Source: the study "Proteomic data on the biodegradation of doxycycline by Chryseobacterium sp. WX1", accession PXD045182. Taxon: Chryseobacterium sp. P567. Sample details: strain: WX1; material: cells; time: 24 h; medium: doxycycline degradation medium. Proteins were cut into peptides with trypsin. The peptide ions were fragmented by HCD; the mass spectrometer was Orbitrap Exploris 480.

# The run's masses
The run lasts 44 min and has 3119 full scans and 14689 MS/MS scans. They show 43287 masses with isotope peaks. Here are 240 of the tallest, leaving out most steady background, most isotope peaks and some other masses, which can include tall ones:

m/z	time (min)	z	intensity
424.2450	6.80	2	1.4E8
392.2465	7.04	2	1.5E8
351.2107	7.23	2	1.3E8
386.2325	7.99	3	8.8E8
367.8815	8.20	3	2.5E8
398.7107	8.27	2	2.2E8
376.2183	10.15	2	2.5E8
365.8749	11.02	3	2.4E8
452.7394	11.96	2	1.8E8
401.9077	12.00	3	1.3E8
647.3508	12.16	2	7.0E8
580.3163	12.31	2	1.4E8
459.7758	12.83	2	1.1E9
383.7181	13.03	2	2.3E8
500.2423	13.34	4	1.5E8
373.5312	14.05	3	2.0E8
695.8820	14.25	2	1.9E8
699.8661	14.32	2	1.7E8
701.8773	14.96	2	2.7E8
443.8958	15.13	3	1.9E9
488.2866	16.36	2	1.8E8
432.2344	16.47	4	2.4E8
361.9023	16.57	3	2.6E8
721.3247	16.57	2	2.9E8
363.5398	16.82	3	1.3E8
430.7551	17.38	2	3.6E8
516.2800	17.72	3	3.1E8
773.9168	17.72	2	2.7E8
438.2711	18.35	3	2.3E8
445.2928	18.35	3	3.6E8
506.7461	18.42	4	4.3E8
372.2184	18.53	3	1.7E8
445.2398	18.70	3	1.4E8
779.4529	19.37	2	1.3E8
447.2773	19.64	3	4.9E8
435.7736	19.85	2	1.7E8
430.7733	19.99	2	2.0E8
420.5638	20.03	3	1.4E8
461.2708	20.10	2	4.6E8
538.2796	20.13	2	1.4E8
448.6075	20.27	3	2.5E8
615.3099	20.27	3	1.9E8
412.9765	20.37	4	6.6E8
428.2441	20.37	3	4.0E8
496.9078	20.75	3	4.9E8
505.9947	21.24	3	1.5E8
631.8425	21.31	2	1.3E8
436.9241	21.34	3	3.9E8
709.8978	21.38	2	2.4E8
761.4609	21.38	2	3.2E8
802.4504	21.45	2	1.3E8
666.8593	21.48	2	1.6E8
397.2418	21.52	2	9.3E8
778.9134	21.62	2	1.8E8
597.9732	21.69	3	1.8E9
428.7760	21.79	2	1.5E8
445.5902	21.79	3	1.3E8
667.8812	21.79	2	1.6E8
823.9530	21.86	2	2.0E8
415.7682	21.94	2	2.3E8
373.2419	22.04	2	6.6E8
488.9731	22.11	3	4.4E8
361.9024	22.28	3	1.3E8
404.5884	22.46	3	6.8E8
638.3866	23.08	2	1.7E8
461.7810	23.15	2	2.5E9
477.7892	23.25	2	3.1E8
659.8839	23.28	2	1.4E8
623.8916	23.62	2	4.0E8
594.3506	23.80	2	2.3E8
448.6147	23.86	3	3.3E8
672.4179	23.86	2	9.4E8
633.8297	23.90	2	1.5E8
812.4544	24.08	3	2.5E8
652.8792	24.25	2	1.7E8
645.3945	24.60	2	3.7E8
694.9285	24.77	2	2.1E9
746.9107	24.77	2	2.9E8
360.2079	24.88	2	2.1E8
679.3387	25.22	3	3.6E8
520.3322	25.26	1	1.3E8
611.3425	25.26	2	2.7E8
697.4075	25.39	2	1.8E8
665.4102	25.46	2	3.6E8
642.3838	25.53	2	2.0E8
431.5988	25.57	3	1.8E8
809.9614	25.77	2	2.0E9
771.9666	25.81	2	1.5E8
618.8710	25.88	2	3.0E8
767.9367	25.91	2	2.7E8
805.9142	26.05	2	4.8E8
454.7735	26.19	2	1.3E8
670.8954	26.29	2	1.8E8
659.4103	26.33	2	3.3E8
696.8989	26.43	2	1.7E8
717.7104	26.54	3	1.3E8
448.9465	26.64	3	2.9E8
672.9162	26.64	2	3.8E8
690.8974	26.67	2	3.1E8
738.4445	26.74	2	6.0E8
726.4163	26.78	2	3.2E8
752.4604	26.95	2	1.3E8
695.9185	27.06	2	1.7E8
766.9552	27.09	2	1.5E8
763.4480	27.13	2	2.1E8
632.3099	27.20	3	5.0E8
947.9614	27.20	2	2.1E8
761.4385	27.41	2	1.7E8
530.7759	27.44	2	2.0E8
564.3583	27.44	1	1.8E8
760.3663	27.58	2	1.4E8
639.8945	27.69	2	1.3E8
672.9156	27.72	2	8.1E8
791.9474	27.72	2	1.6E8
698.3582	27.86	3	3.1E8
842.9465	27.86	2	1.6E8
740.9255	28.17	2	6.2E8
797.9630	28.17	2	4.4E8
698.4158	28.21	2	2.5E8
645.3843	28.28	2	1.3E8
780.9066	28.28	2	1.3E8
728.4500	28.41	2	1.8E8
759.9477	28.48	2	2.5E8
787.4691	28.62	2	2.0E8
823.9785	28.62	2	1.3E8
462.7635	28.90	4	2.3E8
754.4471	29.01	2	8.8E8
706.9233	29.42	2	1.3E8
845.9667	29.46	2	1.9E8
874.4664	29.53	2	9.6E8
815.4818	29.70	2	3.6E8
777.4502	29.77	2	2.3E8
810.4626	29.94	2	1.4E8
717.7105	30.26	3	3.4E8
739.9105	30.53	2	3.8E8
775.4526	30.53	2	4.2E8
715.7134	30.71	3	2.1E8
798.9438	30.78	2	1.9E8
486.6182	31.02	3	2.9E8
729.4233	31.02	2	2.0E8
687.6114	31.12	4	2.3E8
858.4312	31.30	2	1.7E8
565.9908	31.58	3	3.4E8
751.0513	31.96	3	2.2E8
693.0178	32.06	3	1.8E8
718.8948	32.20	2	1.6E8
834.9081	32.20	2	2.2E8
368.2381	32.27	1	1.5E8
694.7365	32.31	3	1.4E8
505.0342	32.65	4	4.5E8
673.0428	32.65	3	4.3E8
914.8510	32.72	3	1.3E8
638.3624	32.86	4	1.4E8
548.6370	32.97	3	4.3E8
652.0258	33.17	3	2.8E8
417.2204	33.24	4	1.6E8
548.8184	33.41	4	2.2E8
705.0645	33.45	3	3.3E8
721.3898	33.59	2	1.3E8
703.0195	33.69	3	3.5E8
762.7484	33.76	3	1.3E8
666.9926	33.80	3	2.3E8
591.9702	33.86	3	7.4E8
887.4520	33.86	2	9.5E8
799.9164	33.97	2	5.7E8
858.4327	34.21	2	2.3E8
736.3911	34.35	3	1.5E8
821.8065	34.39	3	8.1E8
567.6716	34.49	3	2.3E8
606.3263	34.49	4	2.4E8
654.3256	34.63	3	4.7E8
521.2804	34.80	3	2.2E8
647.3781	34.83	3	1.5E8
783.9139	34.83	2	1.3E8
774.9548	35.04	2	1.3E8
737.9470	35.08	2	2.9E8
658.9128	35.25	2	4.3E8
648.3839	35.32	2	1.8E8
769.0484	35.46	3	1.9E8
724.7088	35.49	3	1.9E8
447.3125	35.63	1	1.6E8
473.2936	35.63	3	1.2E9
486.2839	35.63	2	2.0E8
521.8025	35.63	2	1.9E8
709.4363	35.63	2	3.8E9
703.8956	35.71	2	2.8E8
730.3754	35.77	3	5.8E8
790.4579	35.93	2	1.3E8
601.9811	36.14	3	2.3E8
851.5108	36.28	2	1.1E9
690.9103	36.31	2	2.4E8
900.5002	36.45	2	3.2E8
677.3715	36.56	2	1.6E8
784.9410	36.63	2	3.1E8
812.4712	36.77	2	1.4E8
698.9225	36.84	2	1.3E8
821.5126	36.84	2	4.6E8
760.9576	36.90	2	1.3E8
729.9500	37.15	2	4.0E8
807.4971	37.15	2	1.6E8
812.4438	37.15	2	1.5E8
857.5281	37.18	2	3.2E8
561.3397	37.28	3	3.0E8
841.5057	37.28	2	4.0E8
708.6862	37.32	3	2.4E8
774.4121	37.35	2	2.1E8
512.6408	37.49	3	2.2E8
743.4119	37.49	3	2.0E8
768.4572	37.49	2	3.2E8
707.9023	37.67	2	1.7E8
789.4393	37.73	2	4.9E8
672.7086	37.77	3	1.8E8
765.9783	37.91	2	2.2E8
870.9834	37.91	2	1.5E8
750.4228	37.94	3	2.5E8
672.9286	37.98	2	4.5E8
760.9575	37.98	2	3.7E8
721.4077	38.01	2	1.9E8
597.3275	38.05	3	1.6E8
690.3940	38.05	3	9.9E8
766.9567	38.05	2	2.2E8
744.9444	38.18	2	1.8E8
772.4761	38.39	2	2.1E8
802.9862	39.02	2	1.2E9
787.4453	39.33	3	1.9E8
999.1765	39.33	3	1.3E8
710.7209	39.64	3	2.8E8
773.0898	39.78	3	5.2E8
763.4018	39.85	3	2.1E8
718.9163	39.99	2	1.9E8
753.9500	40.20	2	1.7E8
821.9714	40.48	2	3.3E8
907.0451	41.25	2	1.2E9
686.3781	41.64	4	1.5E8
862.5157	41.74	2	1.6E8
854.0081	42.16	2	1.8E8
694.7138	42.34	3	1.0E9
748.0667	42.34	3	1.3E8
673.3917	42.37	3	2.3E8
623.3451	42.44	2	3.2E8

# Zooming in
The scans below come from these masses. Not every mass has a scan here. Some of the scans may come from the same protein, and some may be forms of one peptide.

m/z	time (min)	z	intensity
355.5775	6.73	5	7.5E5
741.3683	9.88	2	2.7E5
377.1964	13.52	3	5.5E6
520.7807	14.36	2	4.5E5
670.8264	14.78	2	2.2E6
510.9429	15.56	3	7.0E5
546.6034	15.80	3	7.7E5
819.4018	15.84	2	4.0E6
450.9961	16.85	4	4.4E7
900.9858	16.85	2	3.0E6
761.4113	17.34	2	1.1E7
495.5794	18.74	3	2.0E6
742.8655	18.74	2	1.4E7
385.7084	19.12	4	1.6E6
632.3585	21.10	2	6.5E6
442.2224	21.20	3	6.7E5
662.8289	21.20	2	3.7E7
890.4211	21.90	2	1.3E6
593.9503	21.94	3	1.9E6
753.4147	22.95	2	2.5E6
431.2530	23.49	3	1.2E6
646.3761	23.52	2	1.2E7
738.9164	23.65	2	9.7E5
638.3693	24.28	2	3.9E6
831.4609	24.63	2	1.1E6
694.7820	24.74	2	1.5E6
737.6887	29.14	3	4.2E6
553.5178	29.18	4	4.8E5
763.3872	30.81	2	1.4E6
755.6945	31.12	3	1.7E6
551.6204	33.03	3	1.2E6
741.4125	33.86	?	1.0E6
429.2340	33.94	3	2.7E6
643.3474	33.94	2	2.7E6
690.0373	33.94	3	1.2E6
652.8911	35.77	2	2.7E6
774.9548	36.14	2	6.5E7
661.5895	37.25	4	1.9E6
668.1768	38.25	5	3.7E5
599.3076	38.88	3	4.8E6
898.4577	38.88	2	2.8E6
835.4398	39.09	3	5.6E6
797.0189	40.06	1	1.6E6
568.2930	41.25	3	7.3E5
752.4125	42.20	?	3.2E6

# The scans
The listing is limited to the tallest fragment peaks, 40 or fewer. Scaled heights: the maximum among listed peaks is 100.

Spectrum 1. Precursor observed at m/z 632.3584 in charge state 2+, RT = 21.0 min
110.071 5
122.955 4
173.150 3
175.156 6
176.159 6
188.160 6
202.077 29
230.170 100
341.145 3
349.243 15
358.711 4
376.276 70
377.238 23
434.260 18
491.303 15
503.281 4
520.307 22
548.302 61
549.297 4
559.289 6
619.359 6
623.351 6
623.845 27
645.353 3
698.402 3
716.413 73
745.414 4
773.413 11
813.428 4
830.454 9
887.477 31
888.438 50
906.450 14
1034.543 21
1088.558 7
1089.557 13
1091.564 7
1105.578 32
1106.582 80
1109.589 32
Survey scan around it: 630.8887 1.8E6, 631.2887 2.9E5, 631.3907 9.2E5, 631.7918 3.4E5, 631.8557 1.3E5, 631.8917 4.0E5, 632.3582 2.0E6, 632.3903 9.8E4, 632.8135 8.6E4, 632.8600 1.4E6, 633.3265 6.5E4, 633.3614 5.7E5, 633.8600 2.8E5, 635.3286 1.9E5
Peaks accounted for: 376.276: y1, 491.303: y2, 619.359: y3, 716.413: y4, 358.711: y4++, 830.454: y5, 887.477: y6, 377.238: b1, 434.260: b2, 548.302: b3, 645.353: b4, 773.413: b5, 888.438: b6, 698.402: y4-H2O, 813.428: y5-NH3, 349.243: a1, 520.307: a3, 745.414: a5, 623.351: prec-H2O++, 623.845: prec-NH3++, 341.145: internal PQD, 230.170: whole tag
Best match: (tmt)-FGNPQDK(tmt)
How sure: confident
Close rivals: -
From: Dihydrofolate synthase/folylpolyglutamate synthase (EU348_18940, A0A411DRZ6, Chryseobacterium indologenes)

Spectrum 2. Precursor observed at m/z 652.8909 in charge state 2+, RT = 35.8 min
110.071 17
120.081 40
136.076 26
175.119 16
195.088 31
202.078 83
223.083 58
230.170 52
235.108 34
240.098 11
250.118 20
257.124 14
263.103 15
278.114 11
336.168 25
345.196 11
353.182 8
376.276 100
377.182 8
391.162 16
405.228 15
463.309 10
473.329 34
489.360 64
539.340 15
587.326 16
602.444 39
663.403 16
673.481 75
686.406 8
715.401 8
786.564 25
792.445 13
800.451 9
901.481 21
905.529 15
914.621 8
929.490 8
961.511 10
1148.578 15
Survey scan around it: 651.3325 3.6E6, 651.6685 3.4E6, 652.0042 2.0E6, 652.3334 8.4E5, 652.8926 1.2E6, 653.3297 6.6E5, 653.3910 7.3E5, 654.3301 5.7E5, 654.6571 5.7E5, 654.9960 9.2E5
Peaks accounted for: 376.276: y1, 489.360: y2, 602.444: y3, 673.481: y4, 786.564: y5, 914.621: y6, 263.103: b2, 391.162: b3, 235.108: a2, 257.124: internal QQ, 120.081: immonium F, 230.170: whole tag
Best match: DFQQLAIIK(tmt)
How sure: confident
Close rivals: -
From: Pantothenate synthetase (panC, A0A411DPY2, Chryseobacterium indologenes)

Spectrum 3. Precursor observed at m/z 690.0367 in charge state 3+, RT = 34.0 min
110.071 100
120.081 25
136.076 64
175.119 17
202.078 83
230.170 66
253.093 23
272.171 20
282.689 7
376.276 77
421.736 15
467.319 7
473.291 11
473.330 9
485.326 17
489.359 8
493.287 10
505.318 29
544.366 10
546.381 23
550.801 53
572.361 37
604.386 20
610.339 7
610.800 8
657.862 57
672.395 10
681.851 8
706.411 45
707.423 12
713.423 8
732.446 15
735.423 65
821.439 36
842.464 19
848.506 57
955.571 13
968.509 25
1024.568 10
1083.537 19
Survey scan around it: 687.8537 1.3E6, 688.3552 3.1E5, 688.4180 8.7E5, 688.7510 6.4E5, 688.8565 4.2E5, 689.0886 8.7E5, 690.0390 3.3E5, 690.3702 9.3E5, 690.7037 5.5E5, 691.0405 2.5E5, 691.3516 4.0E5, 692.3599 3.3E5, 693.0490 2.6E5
Peaks accounted for: 376.276: y1, 489.359: y2, 546.381: y3, 706.411: y4, 821.439: y5, 968.509: y6, 1083.537: y7, 610.800: y8++, 473.291: b3, 572.361: b4, 735.423: b5, 848.506: b6, 493.287: b7++, 550.801: b8++, 681.851: b10++, 544.366: a4, 253.093: internal HD, 110.071: immonium H, 120.081: immonium F, 136.076: immonium Y, 230.170: whole tag
Best match: (tmt)-VSGVYLHDFN(deam)C(cam)GLK(tmt)
How sure: confident
Close rivals: -
From: Glycosyl transferase family 2 (AOB46_12805, A0A0N1KSG3, Chryseobacterium indologenes)

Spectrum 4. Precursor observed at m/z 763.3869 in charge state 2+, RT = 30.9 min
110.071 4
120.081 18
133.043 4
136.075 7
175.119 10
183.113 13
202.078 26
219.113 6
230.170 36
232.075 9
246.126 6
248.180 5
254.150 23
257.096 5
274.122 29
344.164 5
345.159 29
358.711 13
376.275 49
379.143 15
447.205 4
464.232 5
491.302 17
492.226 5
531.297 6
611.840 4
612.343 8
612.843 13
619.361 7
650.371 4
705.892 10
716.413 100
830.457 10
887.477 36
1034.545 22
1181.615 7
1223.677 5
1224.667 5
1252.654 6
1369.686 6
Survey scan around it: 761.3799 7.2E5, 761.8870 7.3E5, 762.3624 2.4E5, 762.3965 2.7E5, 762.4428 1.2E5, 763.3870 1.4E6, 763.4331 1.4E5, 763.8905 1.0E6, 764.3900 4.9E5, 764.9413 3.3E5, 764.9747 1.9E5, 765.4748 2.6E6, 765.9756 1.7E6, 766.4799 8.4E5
Against scan 1, this peptide measures about 262.06 Da heavier. The peaks in common include scan 1's y1, y2, y3, y4, y5 and y6.
Peaks accounted for: 376.275: y1, 491.302: y2, 619.361: y3, 716.413: y4, 830.457: y5, 887.477: y6, 1034.545: y7, 1181.615: y8, 1252.654: y9, 274.122: b2, 345.159: b3, 492.226: b4, 246.126: a2, 464.232: a4, 219.113: internal AF, 232.075: internal C(cam)A, 379.143: internal C(cam)AF, 120.081: immonium F, 133.043: immonium C(cam), 230.170: whole tag
Best match: LC(cam)AFFGNPQDK(tmt)
How sure: confident
Close rivals: -
From: Dihydrofolate synthase/folylpolyglutamate synthase (EU348_18940, A0A411DRZ6, Chryseobacterium indologenes)

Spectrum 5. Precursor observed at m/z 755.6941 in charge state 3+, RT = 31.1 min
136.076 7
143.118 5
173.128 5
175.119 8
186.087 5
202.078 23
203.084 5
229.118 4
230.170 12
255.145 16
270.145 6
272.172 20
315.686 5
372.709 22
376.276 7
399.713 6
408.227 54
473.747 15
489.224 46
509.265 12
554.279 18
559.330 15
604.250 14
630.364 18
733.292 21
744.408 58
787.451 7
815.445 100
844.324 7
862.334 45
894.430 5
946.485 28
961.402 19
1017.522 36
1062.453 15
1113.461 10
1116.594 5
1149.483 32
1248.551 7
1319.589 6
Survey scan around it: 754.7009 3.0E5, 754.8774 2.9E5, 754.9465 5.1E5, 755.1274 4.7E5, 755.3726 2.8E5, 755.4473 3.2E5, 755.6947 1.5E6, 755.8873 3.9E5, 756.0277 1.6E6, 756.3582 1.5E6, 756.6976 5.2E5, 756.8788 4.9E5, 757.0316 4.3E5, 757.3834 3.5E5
Peaks accounted for: 175.119: y1, 272.172: y2, 489.224: y4, 604.250: y5, 733.292: y6, 862.334: y7, 961.402: y8, 1062.453: y9, 1149.483: y10, 1248.551: y11, 1319.589: y12, 559.330: b3, 630.364: b4, 744.408: b5, 815.445: b6, 946.485: b7, 1017.522: b8, 1116.594: b9, 255.145: y2-NH3, 844.324: y7-H2O, 787.451: a6, 186.087: internal AN, 203.084: internal AM, 229.118: internal VE, 230.170: whole tag
Best match: (tmt)-ISEANAMAVSTVEEDGC(cam)PR
How sure: confident
Close rivals: -
From: Pyridoxine/pyridoxamine 5'-phosphate oxidase (pdxH, A0A411DJZ6, Chryseobacterium indologenes)

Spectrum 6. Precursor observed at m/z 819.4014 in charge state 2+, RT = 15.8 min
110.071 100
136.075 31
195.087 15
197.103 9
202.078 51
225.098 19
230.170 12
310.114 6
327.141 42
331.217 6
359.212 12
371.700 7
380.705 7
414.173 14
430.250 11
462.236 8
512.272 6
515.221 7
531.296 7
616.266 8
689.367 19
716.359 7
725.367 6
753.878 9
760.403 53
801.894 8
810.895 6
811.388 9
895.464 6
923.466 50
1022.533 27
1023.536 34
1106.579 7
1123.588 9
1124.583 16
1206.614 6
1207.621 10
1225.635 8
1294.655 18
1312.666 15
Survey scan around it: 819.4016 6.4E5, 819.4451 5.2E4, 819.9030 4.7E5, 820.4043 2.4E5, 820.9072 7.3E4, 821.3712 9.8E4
Peaks accounted for: 327.141: y3, 414.173: y4, 515.221: y5, 616.266: y6, 359.212: b1, 430.250: b2, 531.296: b3, 689.367: b5, 760.403: b6, 923.466: b7, 1022.533: b8, 1123.588: b9, 310.114: y3-NH3, 1206.614: b10-H2O, 331.217: a1, 810.895: prec-NH3++, 195.087: internal HG, 197.103: internal SH-CO, 225.098: internal SH, 110.071: immonium H, 136.075: immonium Y, 230.170: whole tag, 1023.536: b8 13C
Best match: (tmt)-EATGTAYVTTSHGN
How sure: confident
Close rivals: -
From: Ribokinase (EU348_05210, A0A411DJS6, Chryseobacterium indologenes)

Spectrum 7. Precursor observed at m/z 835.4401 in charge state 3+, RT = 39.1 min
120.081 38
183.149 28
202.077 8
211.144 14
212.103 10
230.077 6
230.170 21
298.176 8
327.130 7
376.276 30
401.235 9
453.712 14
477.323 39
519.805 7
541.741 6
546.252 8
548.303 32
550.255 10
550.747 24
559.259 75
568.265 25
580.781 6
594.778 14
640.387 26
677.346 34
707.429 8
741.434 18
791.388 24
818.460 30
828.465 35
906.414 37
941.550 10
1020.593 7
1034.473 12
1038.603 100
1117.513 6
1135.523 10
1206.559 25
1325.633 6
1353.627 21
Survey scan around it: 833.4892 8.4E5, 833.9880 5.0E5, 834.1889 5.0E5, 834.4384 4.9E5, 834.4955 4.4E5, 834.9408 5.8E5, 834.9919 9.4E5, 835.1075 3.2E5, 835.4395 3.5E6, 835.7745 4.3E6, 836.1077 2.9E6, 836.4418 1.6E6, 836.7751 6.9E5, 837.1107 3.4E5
Peaks accounted for: 376.276: y1, 477.323: y2, 640.387: y3, 741.434: y4, 828.465: y5, 941.550: y6, 1038.603: y7, 519.805: y7++, 401.235: b3, 548.303: b4, 677.346: b5, 791.388: b6, 906.414: b7, 1034.473: b8, 1135.523: b9, 1206.559: b10, 1353.627: b11, 1020.593: y7-H2O, 1117.513: b9-H2O, 1325.633: a11, 183.149: internal IP-CO, 211.144: internal IP, 230.077: internal ND, 298.176: internal PLS, 120.081: immonium F, 230.170: whole tag
Best match: (tmt)-GGGFENDQTAFIPLSTYTK(tmt)
How sure: confident
Close rivals: -
From: ABC transporter permease (EU348_05150, A0A411DJR0, Chryseobacterium indologenes)

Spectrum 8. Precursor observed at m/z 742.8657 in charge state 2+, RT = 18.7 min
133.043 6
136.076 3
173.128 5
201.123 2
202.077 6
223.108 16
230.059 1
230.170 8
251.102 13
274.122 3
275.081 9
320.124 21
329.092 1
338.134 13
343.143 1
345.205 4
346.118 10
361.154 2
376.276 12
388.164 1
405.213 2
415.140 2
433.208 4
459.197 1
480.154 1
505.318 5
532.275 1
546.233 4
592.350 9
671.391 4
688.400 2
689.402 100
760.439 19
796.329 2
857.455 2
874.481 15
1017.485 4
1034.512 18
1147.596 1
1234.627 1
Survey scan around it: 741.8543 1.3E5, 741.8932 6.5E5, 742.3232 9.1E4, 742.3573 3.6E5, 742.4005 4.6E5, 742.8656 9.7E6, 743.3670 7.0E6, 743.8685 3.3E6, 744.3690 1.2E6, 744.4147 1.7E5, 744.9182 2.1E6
Peaks accounted for: 376.276: y1, 505.318: y2, 592.350: y3, 689.402: y4, 760.439: y5, 874.481: y6, 1034.512: y7, 1147.596: y8, 1234.627: y9, 251.102: b2, 338.134: b3, 796.329: b7, 671.391: y4-H2O, 857.455: y6-NH3, 1017.485: y7-NH3, 320.124: b3-H2O, 433.208: b4-H2O, 223.108: a2, 173.128: internal SI-CO, 201.123: internal SI, 274.122: internal IC(cam), 275.081: internal C(cam)N, 343.143: internal SIC(cam)-H2O, 346.118: internal C(cam)NA, 361.154: internal SIC(cam), 388.164: internal IC(cam)N, 133.043: immonium C(cam), 136.076: immonium Y, 230.170: whole tag
Best match: SYSIC(cam)NAPSEK(tmt)
How sure: confident
Close rivals: -
From: 2Fe-2S iron-sulfur cluster binding domain-containing protein (EU348_20020, A0A411DSN3, Chryseobacterium indologenes)

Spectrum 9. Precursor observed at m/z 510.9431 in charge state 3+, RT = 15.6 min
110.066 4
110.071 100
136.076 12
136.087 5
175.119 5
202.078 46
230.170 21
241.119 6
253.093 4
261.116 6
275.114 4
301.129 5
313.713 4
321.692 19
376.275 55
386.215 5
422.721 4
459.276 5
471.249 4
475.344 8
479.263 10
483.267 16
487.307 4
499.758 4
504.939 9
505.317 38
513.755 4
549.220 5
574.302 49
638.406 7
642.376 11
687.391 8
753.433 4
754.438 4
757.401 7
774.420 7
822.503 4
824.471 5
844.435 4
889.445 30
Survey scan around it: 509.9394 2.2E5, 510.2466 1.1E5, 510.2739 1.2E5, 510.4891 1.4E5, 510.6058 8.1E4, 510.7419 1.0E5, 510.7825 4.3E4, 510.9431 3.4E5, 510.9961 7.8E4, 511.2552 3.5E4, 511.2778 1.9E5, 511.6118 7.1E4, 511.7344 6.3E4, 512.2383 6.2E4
Peaks accounted for: 376.275: y1, 505.317: y2, 642.376: y3, 321.692: y3++, 757.401: y4, 844.435: y5, 422.721: y5++, 479.263: y6++, 459.276: b3, 574.302: b4, 687.391: b5, 774.420: b6, 889.445: b7, 513.755: b8++, 487.307: y2-H2O, 504.939: prec-H2O+++, 253.093: internal N(deam)H, 110.071: immonium H, 230.170: whole tag
Best match: (tmt)-GTADLSN(deam)HEK(tmt)
How sure: confident
Close rivals: -
From: Sigma-54-dependent Fis family transcriptional regulator (EU348_13635, A0A411DP93, Chryseobacterium indologenes)

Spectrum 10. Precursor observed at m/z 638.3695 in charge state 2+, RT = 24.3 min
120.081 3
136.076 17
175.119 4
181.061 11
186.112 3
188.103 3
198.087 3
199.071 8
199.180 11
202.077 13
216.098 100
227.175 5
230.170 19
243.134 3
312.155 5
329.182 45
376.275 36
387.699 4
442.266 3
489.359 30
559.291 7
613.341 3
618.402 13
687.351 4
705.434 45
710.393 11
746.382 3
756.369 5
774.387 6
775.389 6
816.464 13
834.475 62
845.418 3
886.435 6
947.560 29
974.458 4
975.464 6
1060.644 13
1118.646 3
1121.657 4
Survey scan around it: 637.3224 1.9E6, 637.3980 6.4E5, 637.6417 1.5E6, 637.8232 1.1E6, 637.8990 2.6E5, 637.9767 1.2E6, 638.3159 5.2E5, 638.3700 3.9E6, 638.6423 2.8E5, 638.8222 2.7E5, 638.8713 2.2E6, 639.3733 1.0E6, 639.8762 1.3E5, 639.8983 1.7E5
Peaks accounted for: 376.275: y1, 489.359: y2, 618.402: y3, 705.434: y4, 834.475: y5, 947.560: y6, 1060.644: y7, 216.098: b2, 329.182: b3, 442.266: b4, 816.464: y5-H2O, 198.087: b2-H2O, 199.071: b2-NH3, 312.155: b3-NH3, 188.103: a2, 199.180: internal LI-CO, 227.175: internal LI, 243.134: internal IE, 230.170: whole tag
Best match: SQLIESEIK(tmt)
How sure: confident
Close rivals: -
From: Pyridoxine/pyridoxamine 5'-phosphate oxidase (pdxH, A0A411DJZ6, Chryseobacterium indologenes)

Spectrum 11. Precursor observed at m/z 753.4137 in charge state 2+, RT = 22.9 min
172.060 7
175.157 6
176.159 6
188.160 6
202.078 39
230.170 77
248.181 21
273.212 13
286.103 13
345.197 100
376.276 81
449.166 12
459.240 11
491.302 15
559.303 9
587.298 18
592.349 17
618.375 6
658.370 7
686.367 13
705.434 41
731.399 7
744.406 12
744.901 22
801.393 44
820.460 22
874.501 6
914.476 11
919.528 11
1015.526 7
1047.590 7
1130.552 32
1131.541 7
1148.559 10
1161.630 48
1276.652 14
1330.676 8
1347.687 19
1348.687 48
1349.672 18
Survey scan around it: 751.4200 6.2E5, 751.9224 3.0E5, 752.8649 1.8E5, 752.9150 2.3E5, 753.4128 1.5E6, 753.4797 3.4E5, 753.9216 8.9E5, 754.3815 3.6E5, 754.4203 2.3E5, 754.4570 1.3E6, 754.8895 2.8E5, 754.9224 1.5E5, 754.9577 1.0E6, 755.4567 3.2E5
Peaks accounted for: 376.276: y1, 491.302: y2, 592.349: y3, 705.434: y4, 820.460: y5, 919.528: y6, 1047.590: y7, 1161.630: y8, 345.197: b1, 459.240: b2, 587.298: b3, 686.367: b4, 801.393: b5, 914.476: b6, 1015.526: b7, 1130.552: b8, 559.303: a3, 658.370: a4, 744.406: prec-H2O++, 744.901: prec-NH3++, 230.170: whole tag
Best match: (tmt)-N(deam)NQVDLTDK(tmt)
How sure: confident
Close rivals: -
From: Protein translocase subunit SecA (secA, A0A1Z3W5Y9, Chryseobacterium indologenes)

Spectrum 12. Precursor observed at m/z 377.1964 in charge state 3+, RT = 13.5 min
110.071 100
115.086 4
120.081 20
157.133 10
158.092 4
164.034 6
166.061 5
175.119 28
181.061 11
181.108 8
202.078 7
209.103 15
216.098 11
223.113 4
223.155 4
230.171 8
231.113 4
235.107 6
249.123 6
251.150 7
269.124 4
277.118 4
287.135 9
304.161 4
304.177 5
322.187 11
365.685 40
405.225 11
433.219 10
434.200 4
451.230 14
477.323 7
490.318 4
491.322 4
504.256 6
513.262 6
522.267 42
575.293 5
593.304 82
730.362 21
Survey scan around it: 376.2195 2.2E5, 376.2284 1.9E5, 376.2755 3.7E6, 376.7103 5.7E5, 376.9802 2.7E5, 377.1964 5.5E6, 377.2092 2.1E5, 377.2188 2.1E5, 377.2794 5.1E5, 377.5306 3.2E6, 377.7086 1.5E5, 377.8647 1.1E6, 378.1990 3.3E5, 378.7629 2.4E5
Peaks accounted for: 175.119: y1, 304.161: y2, 451.230: y3, 522.267: y4, 593.304: y5, 730.362: y6, 365.685: y6++, 216.098: b2, 287.135: b3, 158.092: y1-NH3, 433.219: y3-H2O, 434.200: y3-NH3, 504.256: y4-H2O, 575.293: y5-H2O, 513.262: y9-NH3++, 269.124: b3-H2O, 181.108: internal HA-CO, 209.103: internal HA, 223.155: internal LH-CO, 249.123: internal FE-CO, 251.150: internal LH, 277.118: internal FE, 322.187: internal ALH, 110.071: immonium H, 120.081: immonium F
Best match: SQALHAAFER
How sure: confident
Close rivals: -
From: Glycosyl transferase family 2 (AOB46_12805, A0A0N1KSG3, Chryseobacterium indologenes)

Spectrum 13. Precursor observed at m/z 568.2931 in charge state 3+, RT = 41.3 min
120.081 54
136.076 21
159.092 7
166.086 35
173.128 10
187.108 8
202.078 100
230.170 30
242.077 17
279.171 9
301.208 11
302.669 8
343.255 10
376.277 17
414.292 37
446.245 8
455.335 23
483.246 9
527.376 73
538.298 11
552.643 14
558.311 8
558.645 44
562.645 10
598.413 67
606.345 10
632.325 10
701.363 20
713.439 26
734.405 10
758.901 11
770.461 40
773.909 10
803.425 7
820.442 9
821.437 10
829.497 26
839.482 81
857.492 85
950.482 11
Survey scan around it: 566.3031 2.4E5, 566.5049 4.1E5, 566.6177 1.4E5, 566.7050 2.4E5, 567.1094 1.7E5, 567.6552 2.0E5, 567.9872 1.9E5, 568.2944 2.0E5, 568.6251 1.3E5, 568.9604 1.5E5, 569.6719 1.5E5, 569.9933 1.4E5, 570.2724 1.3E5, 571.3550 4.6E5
Peaks accounted for: 538.298: y4, 701.363: y5, 446.245: b2, 632.325: b3, 136.076: immonium Y, 159.092: immonium W, 230.170: whole tag
Best match: (tmt)-DTWQEIYYSLR
How sure: possible
Close rivals: -
From: ABC transporter permease (EU348_05150, A0A411DJR0, Chryseobacterium indologenes), if the peptide is right

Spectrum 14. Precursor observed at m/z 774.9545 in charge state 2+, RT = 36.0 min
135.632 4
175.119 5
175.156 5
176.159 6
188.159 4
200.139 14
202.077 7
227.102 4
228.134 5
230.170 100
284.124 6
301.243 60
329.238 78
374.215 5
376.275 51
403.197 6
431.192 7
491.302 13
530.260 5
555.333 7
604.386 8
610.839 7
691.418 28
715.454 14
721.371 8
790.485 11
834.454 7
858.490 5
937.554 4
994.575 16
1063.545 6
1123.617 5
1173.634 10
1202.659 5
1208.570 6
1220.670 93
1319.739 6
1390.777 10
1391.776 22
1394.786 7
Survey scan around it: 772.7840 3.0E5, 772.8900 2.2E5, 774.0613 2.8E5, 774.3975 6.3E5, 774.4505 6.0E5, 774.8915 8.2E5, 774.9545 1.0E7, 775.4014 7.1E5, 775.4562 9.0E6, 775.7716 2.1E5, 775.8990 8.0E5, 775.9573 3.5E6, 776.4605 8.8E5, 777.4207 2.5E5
Peaks accounted for: 376.275: y1, 715.454: y4, 721.371: b4, 834.454: b5, 1173.634: b8, 230.170: whole tag
Best match: (tmt)-DFTQLPLEK(tmt)
How sure: probable
Close rivals: -
From: Pentapeptide repeat-containing protein (EU348_18100, A0A411DRM8, Chryseobacterium indologenes)

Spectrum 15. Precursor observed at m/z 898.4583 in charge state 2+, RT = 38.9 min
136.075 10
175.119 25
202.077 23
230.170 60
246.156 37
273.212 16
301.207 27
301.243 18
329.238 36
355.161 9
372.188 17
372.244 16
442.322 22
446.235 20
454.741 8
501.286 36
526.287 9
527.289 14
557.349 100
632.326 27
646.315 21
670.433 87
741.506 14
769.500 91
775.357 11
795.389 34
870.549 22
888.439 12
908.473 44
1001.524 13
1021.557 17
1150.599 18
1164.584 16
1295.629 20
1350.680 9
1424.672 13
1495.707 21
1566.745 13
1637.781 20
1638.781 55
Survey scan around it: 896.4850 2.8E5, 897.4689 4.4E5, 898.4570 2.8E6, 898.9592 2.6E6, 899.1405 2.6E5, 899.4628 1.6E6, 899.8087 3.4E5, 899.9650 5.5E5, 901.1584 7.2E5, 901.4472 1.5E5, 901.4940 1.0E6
Peaks accounted for: 175.119: y1, 246.156: y2, 446.235: y4, 646.315: y6, 775.357: y7, 888.439: y8, 1001.524: y9, 1164.584: y10, 1295.629: y11, 1424.672: y12, 1495.707: y13, 301.207: b1, 372.244: b2, 501.286: b3, 632.326: b4, 795.389: b5, 908.473: b6, 1021.557: b7, 1150.599: b8, 1350.680: b10, 273.212: a1, 136.075: immonium Y, 230.170: whole tag
Best match: (tmt)-AAEMYLIEAEAEAR
How sure: confident
Close rivals: -
From: RagB/SusD family nutrient uptake outer membrane protein (EG352_16800, A0AAD1DWK8, Chryseobacterium indologenes)

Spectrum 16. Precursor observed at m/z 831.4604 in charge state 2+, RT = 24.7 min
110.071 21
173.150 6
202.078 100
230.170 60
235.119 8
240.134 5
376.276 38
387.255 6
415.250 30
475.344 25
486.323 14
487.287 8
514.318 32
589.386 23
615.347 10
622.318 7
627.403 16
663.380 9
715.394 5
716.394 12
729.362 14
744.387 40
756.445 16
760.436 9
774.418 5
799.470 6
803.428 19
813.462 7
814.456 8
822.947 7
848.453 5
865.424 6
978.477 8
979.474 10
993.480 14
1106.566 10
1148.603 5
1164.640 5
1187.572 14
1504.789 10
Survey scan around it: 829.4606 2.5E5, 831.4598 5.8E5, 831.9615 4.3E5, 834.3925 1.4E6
Peaks accounted for: 376.276: y1, 475.344: y2, 848.453: y5, 1148.603: y8, 415.250: b2, 514.318: b3, 715.394: b5, 814.456: b6, 1187.572: b9, 387.255: a2, 486.323: a3, 822.947: prec-NH3++, 230.170: whole tag
Best match: (tmt)-ANVNSVEEDVK(tmt)
How sure: confident
Close rivals: -
From: ABC transporter permease (EU348_05150, A0A411DJR0, Chryseobacterium indologenes)

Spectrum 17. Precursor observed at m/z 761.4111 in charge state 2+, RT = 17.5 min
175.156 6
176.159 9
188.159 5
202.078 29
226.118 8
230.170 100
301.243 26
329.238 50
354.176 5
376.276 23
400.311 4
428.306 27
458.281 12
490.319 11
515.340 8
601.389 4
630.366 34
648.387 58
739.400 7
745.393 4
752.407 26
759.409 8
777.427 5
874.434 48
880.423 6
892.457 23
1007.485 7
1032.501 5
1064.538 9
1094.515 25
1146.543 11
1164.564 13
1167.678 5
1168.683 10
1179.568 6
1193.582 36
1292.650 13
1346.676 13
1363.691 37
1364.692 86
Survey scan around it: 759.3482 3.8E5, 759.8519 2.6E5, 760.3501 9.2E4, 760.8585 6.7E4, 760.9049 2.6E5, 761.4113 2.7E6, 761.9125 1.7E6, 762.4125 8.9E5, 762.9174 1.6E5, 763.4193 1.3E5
Peaks accounted for: 376.276: y1, 777.427: y5, 1064.538: y8, 1179.568: y9, 458.281: b2, 745.393: b5, 1146.543: b9, 752.407: prec-H2O++, 230.170: whole tag
Best match: (tmt)-IDGTEGSQEK(tmt)
How sure: probable
Close rivals: -
From: RagB/SusD family nutrient uptake outer membrane protein (EG352_16800, A0AAD1DWK8, Chryseobacterium indologenes)

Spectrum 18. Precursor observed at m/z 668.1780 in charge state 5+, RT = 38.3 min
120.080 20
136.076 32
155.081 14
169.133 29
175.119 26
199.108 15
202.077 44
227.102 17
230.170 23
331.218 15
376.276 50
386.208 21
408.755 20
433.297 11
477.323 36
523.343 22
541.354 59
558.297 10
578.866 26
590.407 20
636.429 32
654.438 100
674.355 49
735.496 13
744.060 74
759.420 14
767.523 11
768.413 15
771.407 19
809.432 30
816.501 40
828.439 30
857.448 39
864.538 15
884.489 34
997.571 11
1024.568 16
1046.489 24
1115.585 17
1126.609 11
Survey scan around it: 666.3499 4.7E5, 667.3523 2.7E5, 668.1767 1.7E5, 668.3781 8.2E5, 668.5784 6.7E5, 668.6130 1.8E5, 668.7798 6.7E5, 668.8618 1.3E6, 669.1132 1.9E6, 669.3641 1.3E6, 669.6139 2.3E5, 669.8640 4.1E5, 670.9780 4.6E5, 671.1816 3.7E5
Peaks accounted for: 175.119: y1, 578.866: y8++, 1115.585: y17++, 744.060: y17+++, 809.432: y19+++, 828.439: y20+++, 857.448: y21+++, 331.218: b1, 541.354: b3, 654.438: b4, 767.523: b5, 523.343: b3-H2O, 636.429: b4-H2O, 155.081: internal GP, 120.080: immonium F, 230.170: whole tag
Best match: (tmt)-TPLIISGPVPQGDRQ(deam)EFDVLK(tmt)PSIDR
How sure: possible
Close rivals: (tmt)-TPLIISGPVPQ(deam)GDRQEFDVLK(tmt)PSIDR - possible
These differ only in where the modification sits.
From: Protein translocase subunit SecA (secA, A0A1Z3W5Y9, Chryseobacterium indologenes), if the peptide is right

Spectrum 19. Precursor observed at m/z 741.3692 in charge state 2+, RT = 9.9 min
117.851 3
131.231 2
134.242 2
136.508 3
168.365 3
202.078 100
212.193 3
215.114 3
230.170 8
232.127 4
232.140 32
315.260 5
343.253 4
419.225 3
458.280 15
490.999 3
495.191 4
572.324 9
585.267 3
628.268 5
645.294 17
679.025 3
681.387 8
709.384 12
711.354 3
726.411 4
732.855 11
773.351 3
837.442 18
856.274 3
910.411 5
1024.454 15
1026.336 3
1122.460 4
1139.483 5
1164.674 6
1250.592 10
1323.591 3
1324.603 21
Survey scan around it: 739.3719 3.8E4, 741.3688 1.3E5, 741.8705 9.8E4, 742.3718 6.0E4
Peaks accounted for: 232.140: y2, 645.294: y6, 773.351: y7, 910.411: y8, 1024.454: y9, 1139.483: y10, 343.253: b1, 458.280: b2, 572.324: b3, 709.384: b4, 837.442: b5, 419.225: b5++, 1250.592: b9, 215.114: y2-NH3, 628.268: y6-NH3, 1122.460: y10-NH3, 315.260: a1, 681.387: a4, 732.855: prec-NH3++, 495.191: internal DNHQ, 230.170: whole tag
Best match: (tmt)-IDNHQPNSDGR
How sure: confident
Close rivals: -
From: Protein translocase subunit SecA (secA, A0A1Z3W5Y9, Chryseobacterium indologenes)

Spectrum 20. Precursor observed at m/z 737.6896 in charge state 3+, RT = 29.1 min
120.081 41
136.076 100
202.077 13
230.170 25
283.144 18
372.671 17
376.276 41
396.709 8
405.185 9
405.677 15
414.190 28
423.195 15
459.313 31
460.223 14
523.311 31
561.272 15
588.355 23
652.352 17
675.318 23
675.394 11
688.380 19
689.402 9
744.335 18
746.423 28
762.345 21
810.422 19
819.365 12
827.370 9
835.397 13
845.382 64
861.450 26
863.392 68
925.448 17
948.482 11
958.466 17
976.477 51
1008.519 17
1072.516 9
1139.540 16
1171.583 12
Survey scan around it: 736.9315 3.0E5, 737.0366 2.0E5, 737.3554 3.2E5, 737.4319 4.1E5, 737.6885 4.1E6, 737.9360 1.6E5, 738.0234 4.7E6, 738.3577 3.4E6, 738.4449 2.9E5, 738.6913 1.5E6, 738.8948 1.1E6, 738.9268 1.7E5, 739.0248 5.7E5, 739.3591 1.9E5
Peaks accounted for: 376.276: y1, 523.311: y2, 652.352: y3, 810.422: y5, 925.448: y6, 1072.516: y7, 460.223: b2, 561.272: b3, 675.318: b4, 762.345: b5, 863.392: b6, 976.477: b7, 1139.540: b8, 459.313: y2-CH4SO, 588.355: y3-CH4SO, 689.402: y4-CH4SO, 746.423: y5-CH4SO, 396.709: y5-H2O++, 861.450: y6-CH4SO, 1008.519: y7-CH4SO, 1171.583: y8-CH4SO, 744.335: b5-H2O, 845.382: b6-H2O, 958.466: b7-H2O, 835.397: a6, 948.482: a7, 120.081: immonium F, 136.076: immonium Y, 230.170: whole tag
Best match: (tmt)-DDTNSTIYFDGTEM(ox)K(tmt)
How sure: confident
Close rivals: -
From: Ribokinase (EU348_05210, A0A411DJS6, Chryseobacterium indologenes)

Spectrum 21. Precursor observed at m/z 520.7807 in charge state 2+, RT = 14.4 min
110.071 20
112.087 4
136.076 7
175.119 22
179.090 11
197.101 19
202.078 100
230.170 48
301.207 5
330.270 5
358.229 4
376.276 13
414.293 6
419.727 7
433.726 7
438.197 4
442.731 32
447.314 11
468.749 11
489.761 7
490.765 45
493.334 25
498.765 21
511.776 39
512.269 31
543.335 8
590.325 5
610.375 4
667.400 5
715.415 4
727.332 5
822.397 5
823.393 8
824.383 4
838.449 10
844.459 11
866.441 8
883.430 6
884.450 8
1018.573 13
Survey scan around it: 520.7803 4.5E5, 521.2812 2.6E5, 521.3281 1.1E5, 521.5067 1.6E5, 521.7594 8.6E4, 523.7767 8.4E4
Peaks accounted for: none
Best match: unidentified

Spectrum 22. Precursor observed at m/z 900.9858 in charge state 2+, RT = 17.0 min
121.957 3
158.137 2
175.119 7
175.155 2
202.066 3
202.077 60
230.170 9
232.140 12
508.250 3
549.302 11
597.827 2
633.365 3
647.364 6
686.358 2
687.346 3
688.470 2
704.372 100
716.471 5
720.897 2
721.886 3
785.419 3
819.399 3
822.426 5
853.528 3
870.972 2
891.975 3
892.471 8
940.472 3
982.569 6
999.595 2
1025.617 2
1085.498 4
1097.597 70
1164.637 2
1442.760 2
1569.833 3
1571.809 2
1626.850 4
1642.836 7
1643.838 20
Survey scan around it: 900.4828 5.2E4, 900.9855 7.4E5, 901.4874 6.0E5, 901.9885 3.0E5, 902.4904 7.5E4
Peaks accounted for: 175.119: y1, 232.140: y2, 508.250: y4, 704.372: y6, 819.399: y7, 1085.498: y9, 1442.760: y10, 721.886: y10++, 716.471: b2, 853.528: b3, 982.569: b4, 1097.597: b5, 549.302: b5++, 597.827: b6++, 647.364: b7++, 720.897: b8++, 1569.833: b9, 785.419: b9++, 1626.850: b10, 686.358: y6-H2O, 687.346: y6-NH3, 688.470: a2, 891.975: prec-H2O++, 892.471: prec-NH3++, 230.170: whole tag
Best match: (tmt)-EK(tmt)HEDPVFEGR
How sure: confident
Close rivals: -
From: 2Fe-2S iron-sulfur cluster binding domain-containing protein (EU348_20020, A0A411DSN3, Chryseobacterium indologenes)

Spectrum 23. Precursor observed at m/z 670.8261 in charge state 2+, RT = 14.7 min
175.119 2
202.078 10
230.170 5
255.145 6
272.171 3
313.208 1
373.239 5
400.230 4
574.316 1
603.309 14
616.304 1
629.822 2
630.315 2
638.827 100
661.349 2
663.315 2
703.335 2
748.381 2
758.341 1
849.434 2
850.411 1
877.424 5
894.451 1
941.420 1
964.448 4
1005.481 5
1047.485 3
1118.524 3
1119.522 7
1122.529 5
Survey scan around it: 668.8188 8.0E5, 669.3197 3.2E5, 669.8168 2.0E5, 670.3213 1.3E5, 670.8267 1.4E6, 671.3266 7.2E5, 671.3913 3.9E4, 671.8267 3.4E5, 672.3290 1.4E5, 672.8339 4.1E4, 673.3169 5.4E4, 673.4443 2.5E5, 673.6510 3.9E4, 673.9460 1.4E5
Peaks accounted for: 175.119: y1, 272.171: y2, 400.230: y3, 616.304: y5, 703.335: y6, 850.411: y7, 964.448: y8, 941.420: b6, 255.145: y2-NH3, 574.316: b3-CH4SO, 661.349: b4-CH4SO, 748.381: b5-CH4SO, 877.424: b6-CH4SO, 1005.481: b7-CH4SO, 638.827: prec-CH4SO++, 230.170: whole tag
Best match: (tmt)-M(ox)NFSSEQPR
How sure: probable
Close rivals: -
From: Ribokinase (EU348_05210, A0A411DJS6, Chryseobacterium indologenes)

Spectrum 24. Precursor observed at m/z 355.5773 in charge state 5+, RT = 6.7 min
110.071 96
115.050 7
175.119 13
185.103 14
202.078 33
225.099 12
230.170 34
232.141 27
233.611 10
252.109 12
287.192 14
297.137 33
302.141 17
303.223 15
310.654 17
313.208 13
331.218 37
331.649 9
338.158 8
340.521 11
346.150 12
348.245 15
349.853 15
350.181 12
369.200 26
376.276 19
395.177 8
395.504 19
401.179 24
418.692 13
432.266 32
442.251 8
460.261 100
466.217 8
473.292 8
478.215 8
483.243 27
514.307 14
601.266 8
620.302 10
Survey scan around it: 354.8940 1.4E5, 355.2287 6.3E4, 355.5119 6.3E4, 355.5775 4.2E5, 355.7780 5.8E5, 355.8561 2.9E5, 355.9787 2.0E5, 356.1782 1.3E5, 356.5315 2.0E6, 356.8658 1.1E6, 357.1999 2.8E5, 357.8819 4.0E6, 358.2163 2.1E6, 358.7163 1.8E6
Peaks accounted for: 175.119: y1, 232.141: y2, 369.200: y3, 185.103: y3++, 483.243: y4, 620.302: y5, 310.654: y5++, 418.692: y7++, 601.266: y11++, 401.179: y11+++, 331.218: b1, 460.261: b2, 466.217: y4-NH3, 233.611: y4-NH3++, 302.141: y5-NH3++, 478.215: y8-H2O++, 442.251: b2-H2O, 303.223: a1, 432.266: a2, 115.050: internal GG, 252.109: internal NH, 110.071: immonium H, 230.170: whole tag
Best match: (tmt)-TEIGGNHTDHNHGR
How sure: confident
Close rivals: -
From: Galactokinase (EU348_03985, A0A411DJ34, Chryseobacterium indologenes)

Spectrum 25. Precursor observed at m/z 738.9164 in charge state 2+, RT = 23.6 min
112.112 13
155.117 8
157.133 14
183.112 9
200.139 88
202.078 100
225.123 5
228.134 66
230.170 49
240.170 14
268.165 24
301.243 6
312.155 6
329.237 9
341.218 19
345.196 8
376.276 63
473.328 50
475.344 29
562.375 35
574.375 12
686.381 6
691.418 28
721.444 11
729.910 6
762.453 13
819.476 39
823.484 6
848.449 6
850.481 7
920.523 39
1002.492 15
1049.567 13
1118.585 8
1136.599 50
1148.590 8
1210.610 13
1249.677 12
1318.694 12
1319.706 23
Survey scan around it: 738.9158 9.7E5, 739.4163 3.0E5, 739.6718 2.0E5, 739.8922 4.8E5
Peaks accounted for: 376.276: y1, 475.344: y2, 848.449: y5, 1148.590: y8, 329.237: b1, 1002.492: b7, 301.243: a1, 729.910: prec-H2O++, 230.170: whole tag
Best match: (tmt)-VNSVEEDVK(tmt)
How sure: possible
Close rivals: -
From: ABC transporter permease (EU348_05150, A0A411DJR0, Chryseobacterium indologenes), if the peptide is right

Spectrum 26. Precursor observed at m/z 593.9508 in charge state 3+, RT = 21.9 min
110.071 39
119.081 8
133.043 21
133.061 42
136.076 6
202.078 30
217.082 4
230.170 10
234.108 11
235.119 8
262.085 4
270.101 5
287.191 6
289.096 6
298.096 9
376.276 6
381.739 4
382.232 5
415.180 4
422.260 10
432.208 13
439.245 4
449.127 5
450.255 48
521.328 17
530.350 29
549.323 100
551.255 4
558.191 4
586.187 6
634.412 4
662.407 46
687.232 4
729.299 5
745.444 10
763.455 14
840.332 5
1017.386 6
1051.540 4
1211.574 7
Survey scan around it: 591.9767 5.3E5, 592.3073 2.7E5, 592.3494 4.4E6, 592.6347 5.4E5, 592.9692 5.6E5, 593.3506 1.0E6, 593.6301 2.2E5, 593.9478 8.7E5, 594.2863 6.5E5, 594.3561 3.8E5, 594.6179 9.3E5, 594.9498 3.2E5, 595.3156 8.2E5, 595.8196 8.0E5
Peaks accounted for: 133.061: y1, 234.108: y2, 432.208: y4, 729.299: y6, 1017.386: y8, 287.191: b1, 450.255: b2, 549.323: b3, 662.407: b4, 763.455: b5, 1051.540: b7, 1211.574: b8, 217.082: y2-NH3, 415.180: y4-NH3, 551.255: y5-H2O, 840.332: y7-NH3, 745.444: b5-H2O, 422.260: a2, 521.328: a3, 634.412: a4, 235.119: internal HP, 262.085: internal TC(cam), 270.101: internal C(cam)H-CO, 289.096: internal C(cam)Q, 298.096: internal C(cam)H, 449.127: internal C(cam)QC(cam), 586.187: internal C(cam)QC(cam)H, 110.071: immonium H, 133.043: immonium C(cam), 136.076: immonium Y, 230.170: whole tag
Best match: (tmt)-GYVLTC(cam)QC(cam)HPTTN
How sure: confident
Close rivals: -
From: 2Fe-2S iron-sulfur cluster binding domain-containing protein (EU348_20020, A0A411DSN3, Chryseobacterium indologenes)

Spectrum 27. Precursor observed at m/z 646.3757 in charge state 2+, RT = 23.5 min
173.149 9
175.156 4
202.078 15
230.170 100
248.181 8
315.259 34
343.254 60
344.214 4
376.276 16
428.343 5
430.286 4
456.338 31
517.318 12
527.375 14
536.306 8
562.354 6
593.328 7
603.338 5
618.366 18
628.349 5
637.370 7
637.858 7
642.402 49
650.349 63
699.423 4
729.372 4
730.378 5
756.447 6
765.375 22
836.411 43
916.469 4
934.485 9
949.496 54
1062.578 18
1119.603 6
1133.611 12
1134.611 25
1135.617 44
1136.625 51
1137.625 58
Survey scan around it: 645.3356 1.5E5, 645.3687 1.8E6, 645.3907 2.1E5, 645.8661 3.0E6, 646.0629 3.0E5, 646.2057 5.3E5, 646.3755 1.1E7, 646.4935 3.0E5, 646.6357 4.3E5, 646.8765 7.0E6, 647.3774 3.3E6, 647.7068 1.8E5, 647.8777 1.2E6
Peaks accounted for: 376.276: y1, 536.306: y2, 593.328: y3, 650.349: y4, 765.375: y5, 836.411: y6, 949.496: y7, 343.254: b1, 456.338: b2, 527.375: b3, 642.402: b4, 699.423: b5, 756.447: b6, 916.469: b7, 315.259: a1, 428.343: a2, 637.370: prec-H2O++, 637.858: prec-NH3++, 230.170: whole tag
Best match: (tmt)-IIADGGC(cam)K(tmt)
How sure: confident
Close rivals: -
From: GMP reductase (guaC, A0A0N0ZUN2, Chryseobacterium indologenes)

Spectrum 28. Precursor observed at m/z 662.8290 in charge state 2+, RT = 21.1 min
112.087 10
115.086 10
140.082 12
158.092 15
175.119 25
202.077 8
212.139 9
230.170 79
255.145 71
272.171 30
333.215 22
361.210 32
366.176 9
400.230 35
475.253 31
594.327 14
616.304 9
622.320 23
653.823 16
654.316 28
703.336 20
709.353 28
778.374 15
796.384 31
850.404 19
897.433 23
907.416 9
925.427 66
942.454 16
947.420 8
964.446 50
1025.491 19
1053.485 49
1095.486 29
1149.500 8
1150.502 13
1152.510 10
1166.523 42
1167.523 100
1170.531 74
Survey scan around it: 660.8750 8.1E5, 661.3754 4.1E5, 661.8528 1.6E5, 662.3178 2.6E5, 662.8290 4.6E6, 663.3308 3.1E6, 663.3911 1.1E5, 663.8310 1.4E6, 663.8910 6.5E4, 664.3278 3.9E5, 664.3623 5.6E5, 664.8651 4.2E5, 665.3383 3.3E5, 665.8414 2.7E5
Against scan 23, this peptide measures about 15.99 Da lighter. The peaks in common include scan 23's y1, y2, y3, y5, y6, y7 and y8. Moved by the same mass: that scan's b6 to 925.427.
Peaks accounted for: 175.119: y1, 272.171: y2, 400.230: y3, 616.304: y5, 703.336: y6, 850.404: y7, 964.446: y8, 361.210: b1, 475.253: b2, 622.320: b3, 709.353: b4, 796.384: b5, 925.427: b6, 1053.485: b7, 158.092: y1-NH3, 255.145: y2-NH3, 947.420: y8-NH3, 778.374: b5-H2O, 907.416: b6-H2O, 333.215: a1, 594.327: a3, 897.433: a6, 1025.491: a7, 653.823: prec-H2O++, 654.316: prec-NH3++, 112.087: immonium R-NH3, 230.170: whole tag
Best match: (tmt)-MNFSSEQPR
How sure: confident
Close rivals: -
From: Ribokinase (EU348_05210, A0A411DJS6, Chryseobacterium indologenes)

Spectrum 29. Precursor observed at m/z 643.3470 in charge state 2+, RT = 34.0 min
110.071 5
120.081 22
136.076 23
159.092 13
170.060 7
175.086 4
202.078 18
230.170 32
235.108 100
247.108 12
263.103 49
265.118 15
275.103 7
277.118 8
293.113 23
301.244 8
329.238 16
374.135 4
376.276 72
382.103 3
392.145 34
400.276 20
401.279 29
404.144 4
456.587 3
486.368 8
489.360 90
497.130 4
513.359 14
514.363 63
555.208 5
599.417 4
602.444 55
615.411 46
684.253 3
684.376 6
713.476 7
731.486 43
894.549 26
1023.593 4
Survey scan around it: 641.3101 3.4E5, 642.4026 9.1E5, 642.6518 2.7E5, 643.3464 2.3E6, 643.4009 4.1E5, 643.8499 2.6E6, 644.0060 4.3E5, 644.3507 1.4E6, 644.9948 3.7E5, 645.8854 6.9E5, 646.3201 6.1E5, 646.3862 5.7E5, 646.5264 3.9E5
Peaks accounted for: 376.276: y1, 489.360: y2, 602.444: y3, 731.486: y4, 894.549: y5, 1023.593: y6, 263.103: b2, 392.145: b3, 555.208: b4, 684.253: b5, 713.476: y4-H2O, 374.135: b3-H2O, 235.108: a2, 265.118: internal EY-CO, 275.103: internal EY-H2O, 277.118: internal FE, 293.113: internal EY, 120.081: immonium F, 136.076: immonium Y, 230.170: whole tag
Best match: DFEYEIIK(tmt)
How sure: confident
Close rivals: -
From: Protein translocase subunit SecA (secA, A0A1Z3W5Y9, Chryseobacterium indologenes)

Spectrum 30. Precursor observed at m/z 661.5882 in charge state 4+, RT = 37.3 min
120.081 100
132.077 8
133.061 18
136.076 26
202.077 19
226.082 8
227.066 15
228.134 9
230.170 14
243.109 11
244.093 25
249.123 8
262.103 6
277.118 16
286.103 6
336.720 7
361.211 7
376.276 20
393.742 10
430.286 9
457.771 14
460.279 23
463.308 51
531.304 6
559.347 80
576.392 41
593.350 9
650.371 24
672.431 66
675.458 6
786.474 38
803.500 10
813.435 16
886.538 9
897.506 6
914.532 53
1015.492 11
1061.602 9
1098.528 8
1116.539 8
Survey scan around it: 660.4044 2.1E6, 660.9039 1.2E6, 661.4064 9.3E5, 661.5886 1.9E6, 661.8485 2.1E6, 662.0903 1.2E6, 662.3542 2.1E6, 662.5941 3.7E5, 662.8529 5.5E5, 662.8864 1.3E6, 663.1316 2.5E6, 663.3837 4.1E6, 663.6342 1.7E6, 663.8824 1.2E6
Peaks accounted for: 376.276: y1, 463.308: y2, 576.392: y3, 675.458: y4, 430.286: b2, 593.350: b3, 650.371: b4, 813.435: b5, 1015.492: b7, 1116.539: b8, 1098.528: b8-H2O, 243.109: internal GGQ, 249.123: internal TF, 120.081: immonium F, 136.076: immonium Y, 230.170: whole tag
Best match: (tmt)-TVYGYSDTFFN(deam)GGQSNVISK(tmt)
How sure: likely
Close rivals: (tmt)-TVYGYSDTFFNGGQSN(deam)VISK(tmt) - unlikely
From: TonB-dependent receptor (EU348_19675, A0A411DSE0, Chryseobacterium indologenes)

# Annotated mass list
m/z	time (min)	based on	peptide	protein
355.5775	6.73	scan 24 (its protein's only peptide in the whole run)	(tmt)-TEIGGNHTDHNHGR	Galactokinase (A0A411DJ34) (rests on one peptide)
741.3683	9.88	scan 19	(tmt)-IDNHQPNSDGR	secA
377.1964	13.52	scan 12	SQALHAAFER	Glycosyl transferase family 2 (A0A0N1KSG3)
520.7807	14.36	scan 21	unlabelled	-
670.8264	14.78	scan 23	(tmt)-M(ox)NFSSEQPR	Ribokinase (A0A411DJS6)
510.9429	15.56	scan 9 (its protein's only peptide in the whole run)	(tmt)-GTADLSN(deam)HEK(tmt)	Sigma-54-dependent Fis family transcriptional regulator (A0A411DP93) (rests on one peptide)
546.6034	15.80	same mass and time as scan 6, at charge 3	(tmt)-EATGTAYVTTSHGN	Ribokinase (A0A411DJS6)
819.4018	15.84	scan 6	(tmt)-EATGTAYVTTSHGN	Ribokinase (A0A411DJS6)
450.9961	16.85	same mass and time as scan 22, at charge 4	(tmt)-EK(tmt)HEDPVFEGR	2Fe-2S iron-sulfur cluster binding domain-containing protein (A0A411DSN3)
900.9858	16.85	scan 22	(tmt)-EK(tmt)HEDPVFEGR	2Fe-2S iron-sulfur cluster binding domain-containing protein (A0A411DSN3)
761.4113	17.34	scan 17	(tmt)-IDGTEGSQEK(tmt)	RagB/SusD family nutrient uptake outer membrane protein (A0AAD1DWK8)
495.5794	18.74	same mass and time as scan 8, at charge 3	SYSIC(cam)NAPSEK(tmt)	2Fe-2S iron-sulfur cluster binding domain-containing protein (A0A411DSN3)
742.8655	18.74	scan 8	SYSIC(cam)NAPSEK(tmt)	2Fe-2S iron-sulfur cluster binding domain-containing protein (A0A411DSN3)
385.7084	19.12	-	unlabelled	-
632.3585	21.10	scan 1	(tmt)-FGNPQDK(tmt)	Dihydrofolate synthase/folylpolyglutamate synthase (A0A411DRZ6)
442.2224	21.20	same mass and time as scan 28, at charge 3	(tmt)-MNFSSEQPR	Ribokinase (A0A411DJS6)
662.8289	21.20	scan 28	(tmt)-MNFSSEQPR	Ribokinase (A0A411DJS6)
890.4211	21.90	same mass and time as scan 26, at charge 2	(tmt)-GYVLTC(cam)QC(cam)HPTTN	2Fe-2S iron-sulfur cluster binding domain-containing protein (A0A411DSN3)
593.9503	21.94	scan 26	(tmt)-GYVLTC(cam)QC(cam)HPTTN	2Fe-2S iron-sulfur cluster binding domain-containing protein (A0A411DSN3)
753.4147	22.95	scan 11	(tmt)-N(deam)NQVDLTDK(tmt)	secA
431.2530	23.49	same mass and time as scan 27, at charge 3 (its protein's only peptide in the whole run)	(tmt)-IIADGGC(cam)K(tmt)	guaC (rests on one peptide)
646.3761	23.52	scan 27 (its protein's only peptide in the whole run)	(tmt)-IIADGGC(cam)K(tmt)	guaC (rests on one peptide)
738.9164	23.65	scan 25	(tmt)-VNSVEEDVK(tmt) (only a guess)	ABC transporter permease (A0A411DJR0), if the peptide is right
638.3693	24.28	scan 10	SQLIESEIK(tmt)	pdxH
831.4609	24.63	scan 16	(tmt)-ANVNSVEEDVK(tmt)	ABC transporter permease (A0A411DJR0)
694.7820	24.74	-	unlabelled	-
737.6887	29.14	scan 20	(tmt)-DDTNSTIYFDGTEM(ox)K(tmt)	Ribokinase (A0A411DJS6)
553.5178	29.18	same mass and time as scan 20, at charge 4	(tmt)-DDTNSTIYFDGTEM(ox)K(tmt)	Ribokinase (A0A411DJS6)
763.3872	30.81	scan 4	LC(cam)AFFGNPQDK(tmt)	Dihydrofolate synthase/folylpolyglutamate synthase (A0A411DRZ6)
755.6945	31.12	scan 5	(tmt)-ISEANAMAVSTVEEDGC(cam)PR	pdxH
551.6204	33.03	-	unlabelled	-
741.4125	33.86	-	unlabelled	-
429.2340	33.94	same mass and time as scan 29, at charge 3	DFEYEIIK(tmt)	secA
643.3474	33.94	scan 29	DFEYEIIK(tmt)	secA
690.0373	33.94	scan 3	(tmt)-VSGVYLHDFN(deam)C(cam)GLK(tmt)	Glycosyl transferase family 2 (A0A0N1KSG3)
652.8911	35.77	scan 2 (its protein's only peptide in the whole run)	DFQQLAIIK(tmt)	panC (rests on one peptide)
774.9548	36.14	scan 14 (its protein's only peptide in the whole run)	(tmt)-DFTQLPLEK(tmt)	Pentapeptide repeat-containing protein (A0A411DRM8) (rests on one peptide)
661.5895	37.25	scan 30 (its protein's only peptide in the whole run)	(tmt)-TVYGYSDTFFN(deam)GGQSNVISK(tmt) (uncertain)	TonB-dependent receptor (A0A411DSE0) (rests on one peptide)
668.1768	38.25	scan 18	(tmt)-TPLIISGPVPQGDRQ(deam)EFDVLK(tmt)PSIDR (only a guess)	secA, if the peptide is right
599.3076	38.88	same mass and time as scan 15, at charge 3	(tmt)-AAEMYLIEAEAEAR	RagB/SusD family nutrient uptake outer membrane protein (A0AAD1DWK8)
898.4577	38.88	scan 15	(tmt)-AAEMYLIEAEAEAR	RagB/SusD family nutrient uptake outer membrane protein (A0AAD1DWK8)
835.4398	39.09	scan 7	(tmt)-GGGFENDQTAFIPLSTYTK(tmt)	ABC transporter permease (A0A411DJR0)
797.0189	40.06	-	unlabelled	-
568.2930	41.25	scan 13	(tmt)-DTWQEIYYSLR (only a guess)	ABC transporter permease (A0A411DJR0), if the peptide is right
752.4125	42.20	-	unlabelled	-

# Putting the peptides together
- Scans 1 and 4: 2 peptides of Dihydrofolate synthase/folylpolyglutamate synthase (EU348_18940, A0A411DRZ6, Chryseobacterium indologenes). These scans cover residues 38-48 of its 414 residues.
- Scans 3 and 12: 2 peptides of Glycosyl transferase family 2 (AOB46_12805, A0A0N1KSG3, Chryseobacterium indologenes). These scans cover residues 73-82 and 145-158 of its 316 residues.
- Scans 5 and 10: 2 peptides of Pyridoxine/pyridoxamine 5'-phosphate oxidase (pdxH, A0A411DJZ6, Chryseobacterium indologenes). These scans cover residues 14-22 and 42-60 of its 213 residues.
- Scans 6, 20, 23 and 28: 3 peptides of Ribokinase (EU348_05210, A0A411DJS6, Chryseobacterium indologenes). These scans cover residues 1-9, 96-109 and 217-231 of its 296 residues.
- Scans 7 and 16: 2 peptides of ABC transporter permease (EU348_05150, A0A411DJR0, Chryseobacterium indologenes). These scans cover residues 207-225 and 244-254 of its 423 residues. Scans 13 and 25 may belong here too.
- Scans 8, 22 and 26: 3 peptides of 2Fe-2S iron-sulfur cluster binding domain-containing protein (EU348_20020, A0A411DSN3, Chryseobacterium indologenes). These scans cover residues 56-66, 183-193 and 341-353 of its 361 residues.
- Scans 11, 19 and 29: 3 peptides of Protein translocase subunit SecA (secA, A0A1Z3W5Y9, Chryseobacterium indologenes). These scans cover residues 248-258, 426-434 and 852-859 of its 1024 residues. Scan 18 may belong here too.
- Scans 15 and 17: 2 peptides of RagB/SusD family nutrient uptake outer membrane protein (EG352_16800, A0AAD1DWK8, Chryseobacterium indologenes). These scans cover residues 128-137 and 358-371 of its 497 residues.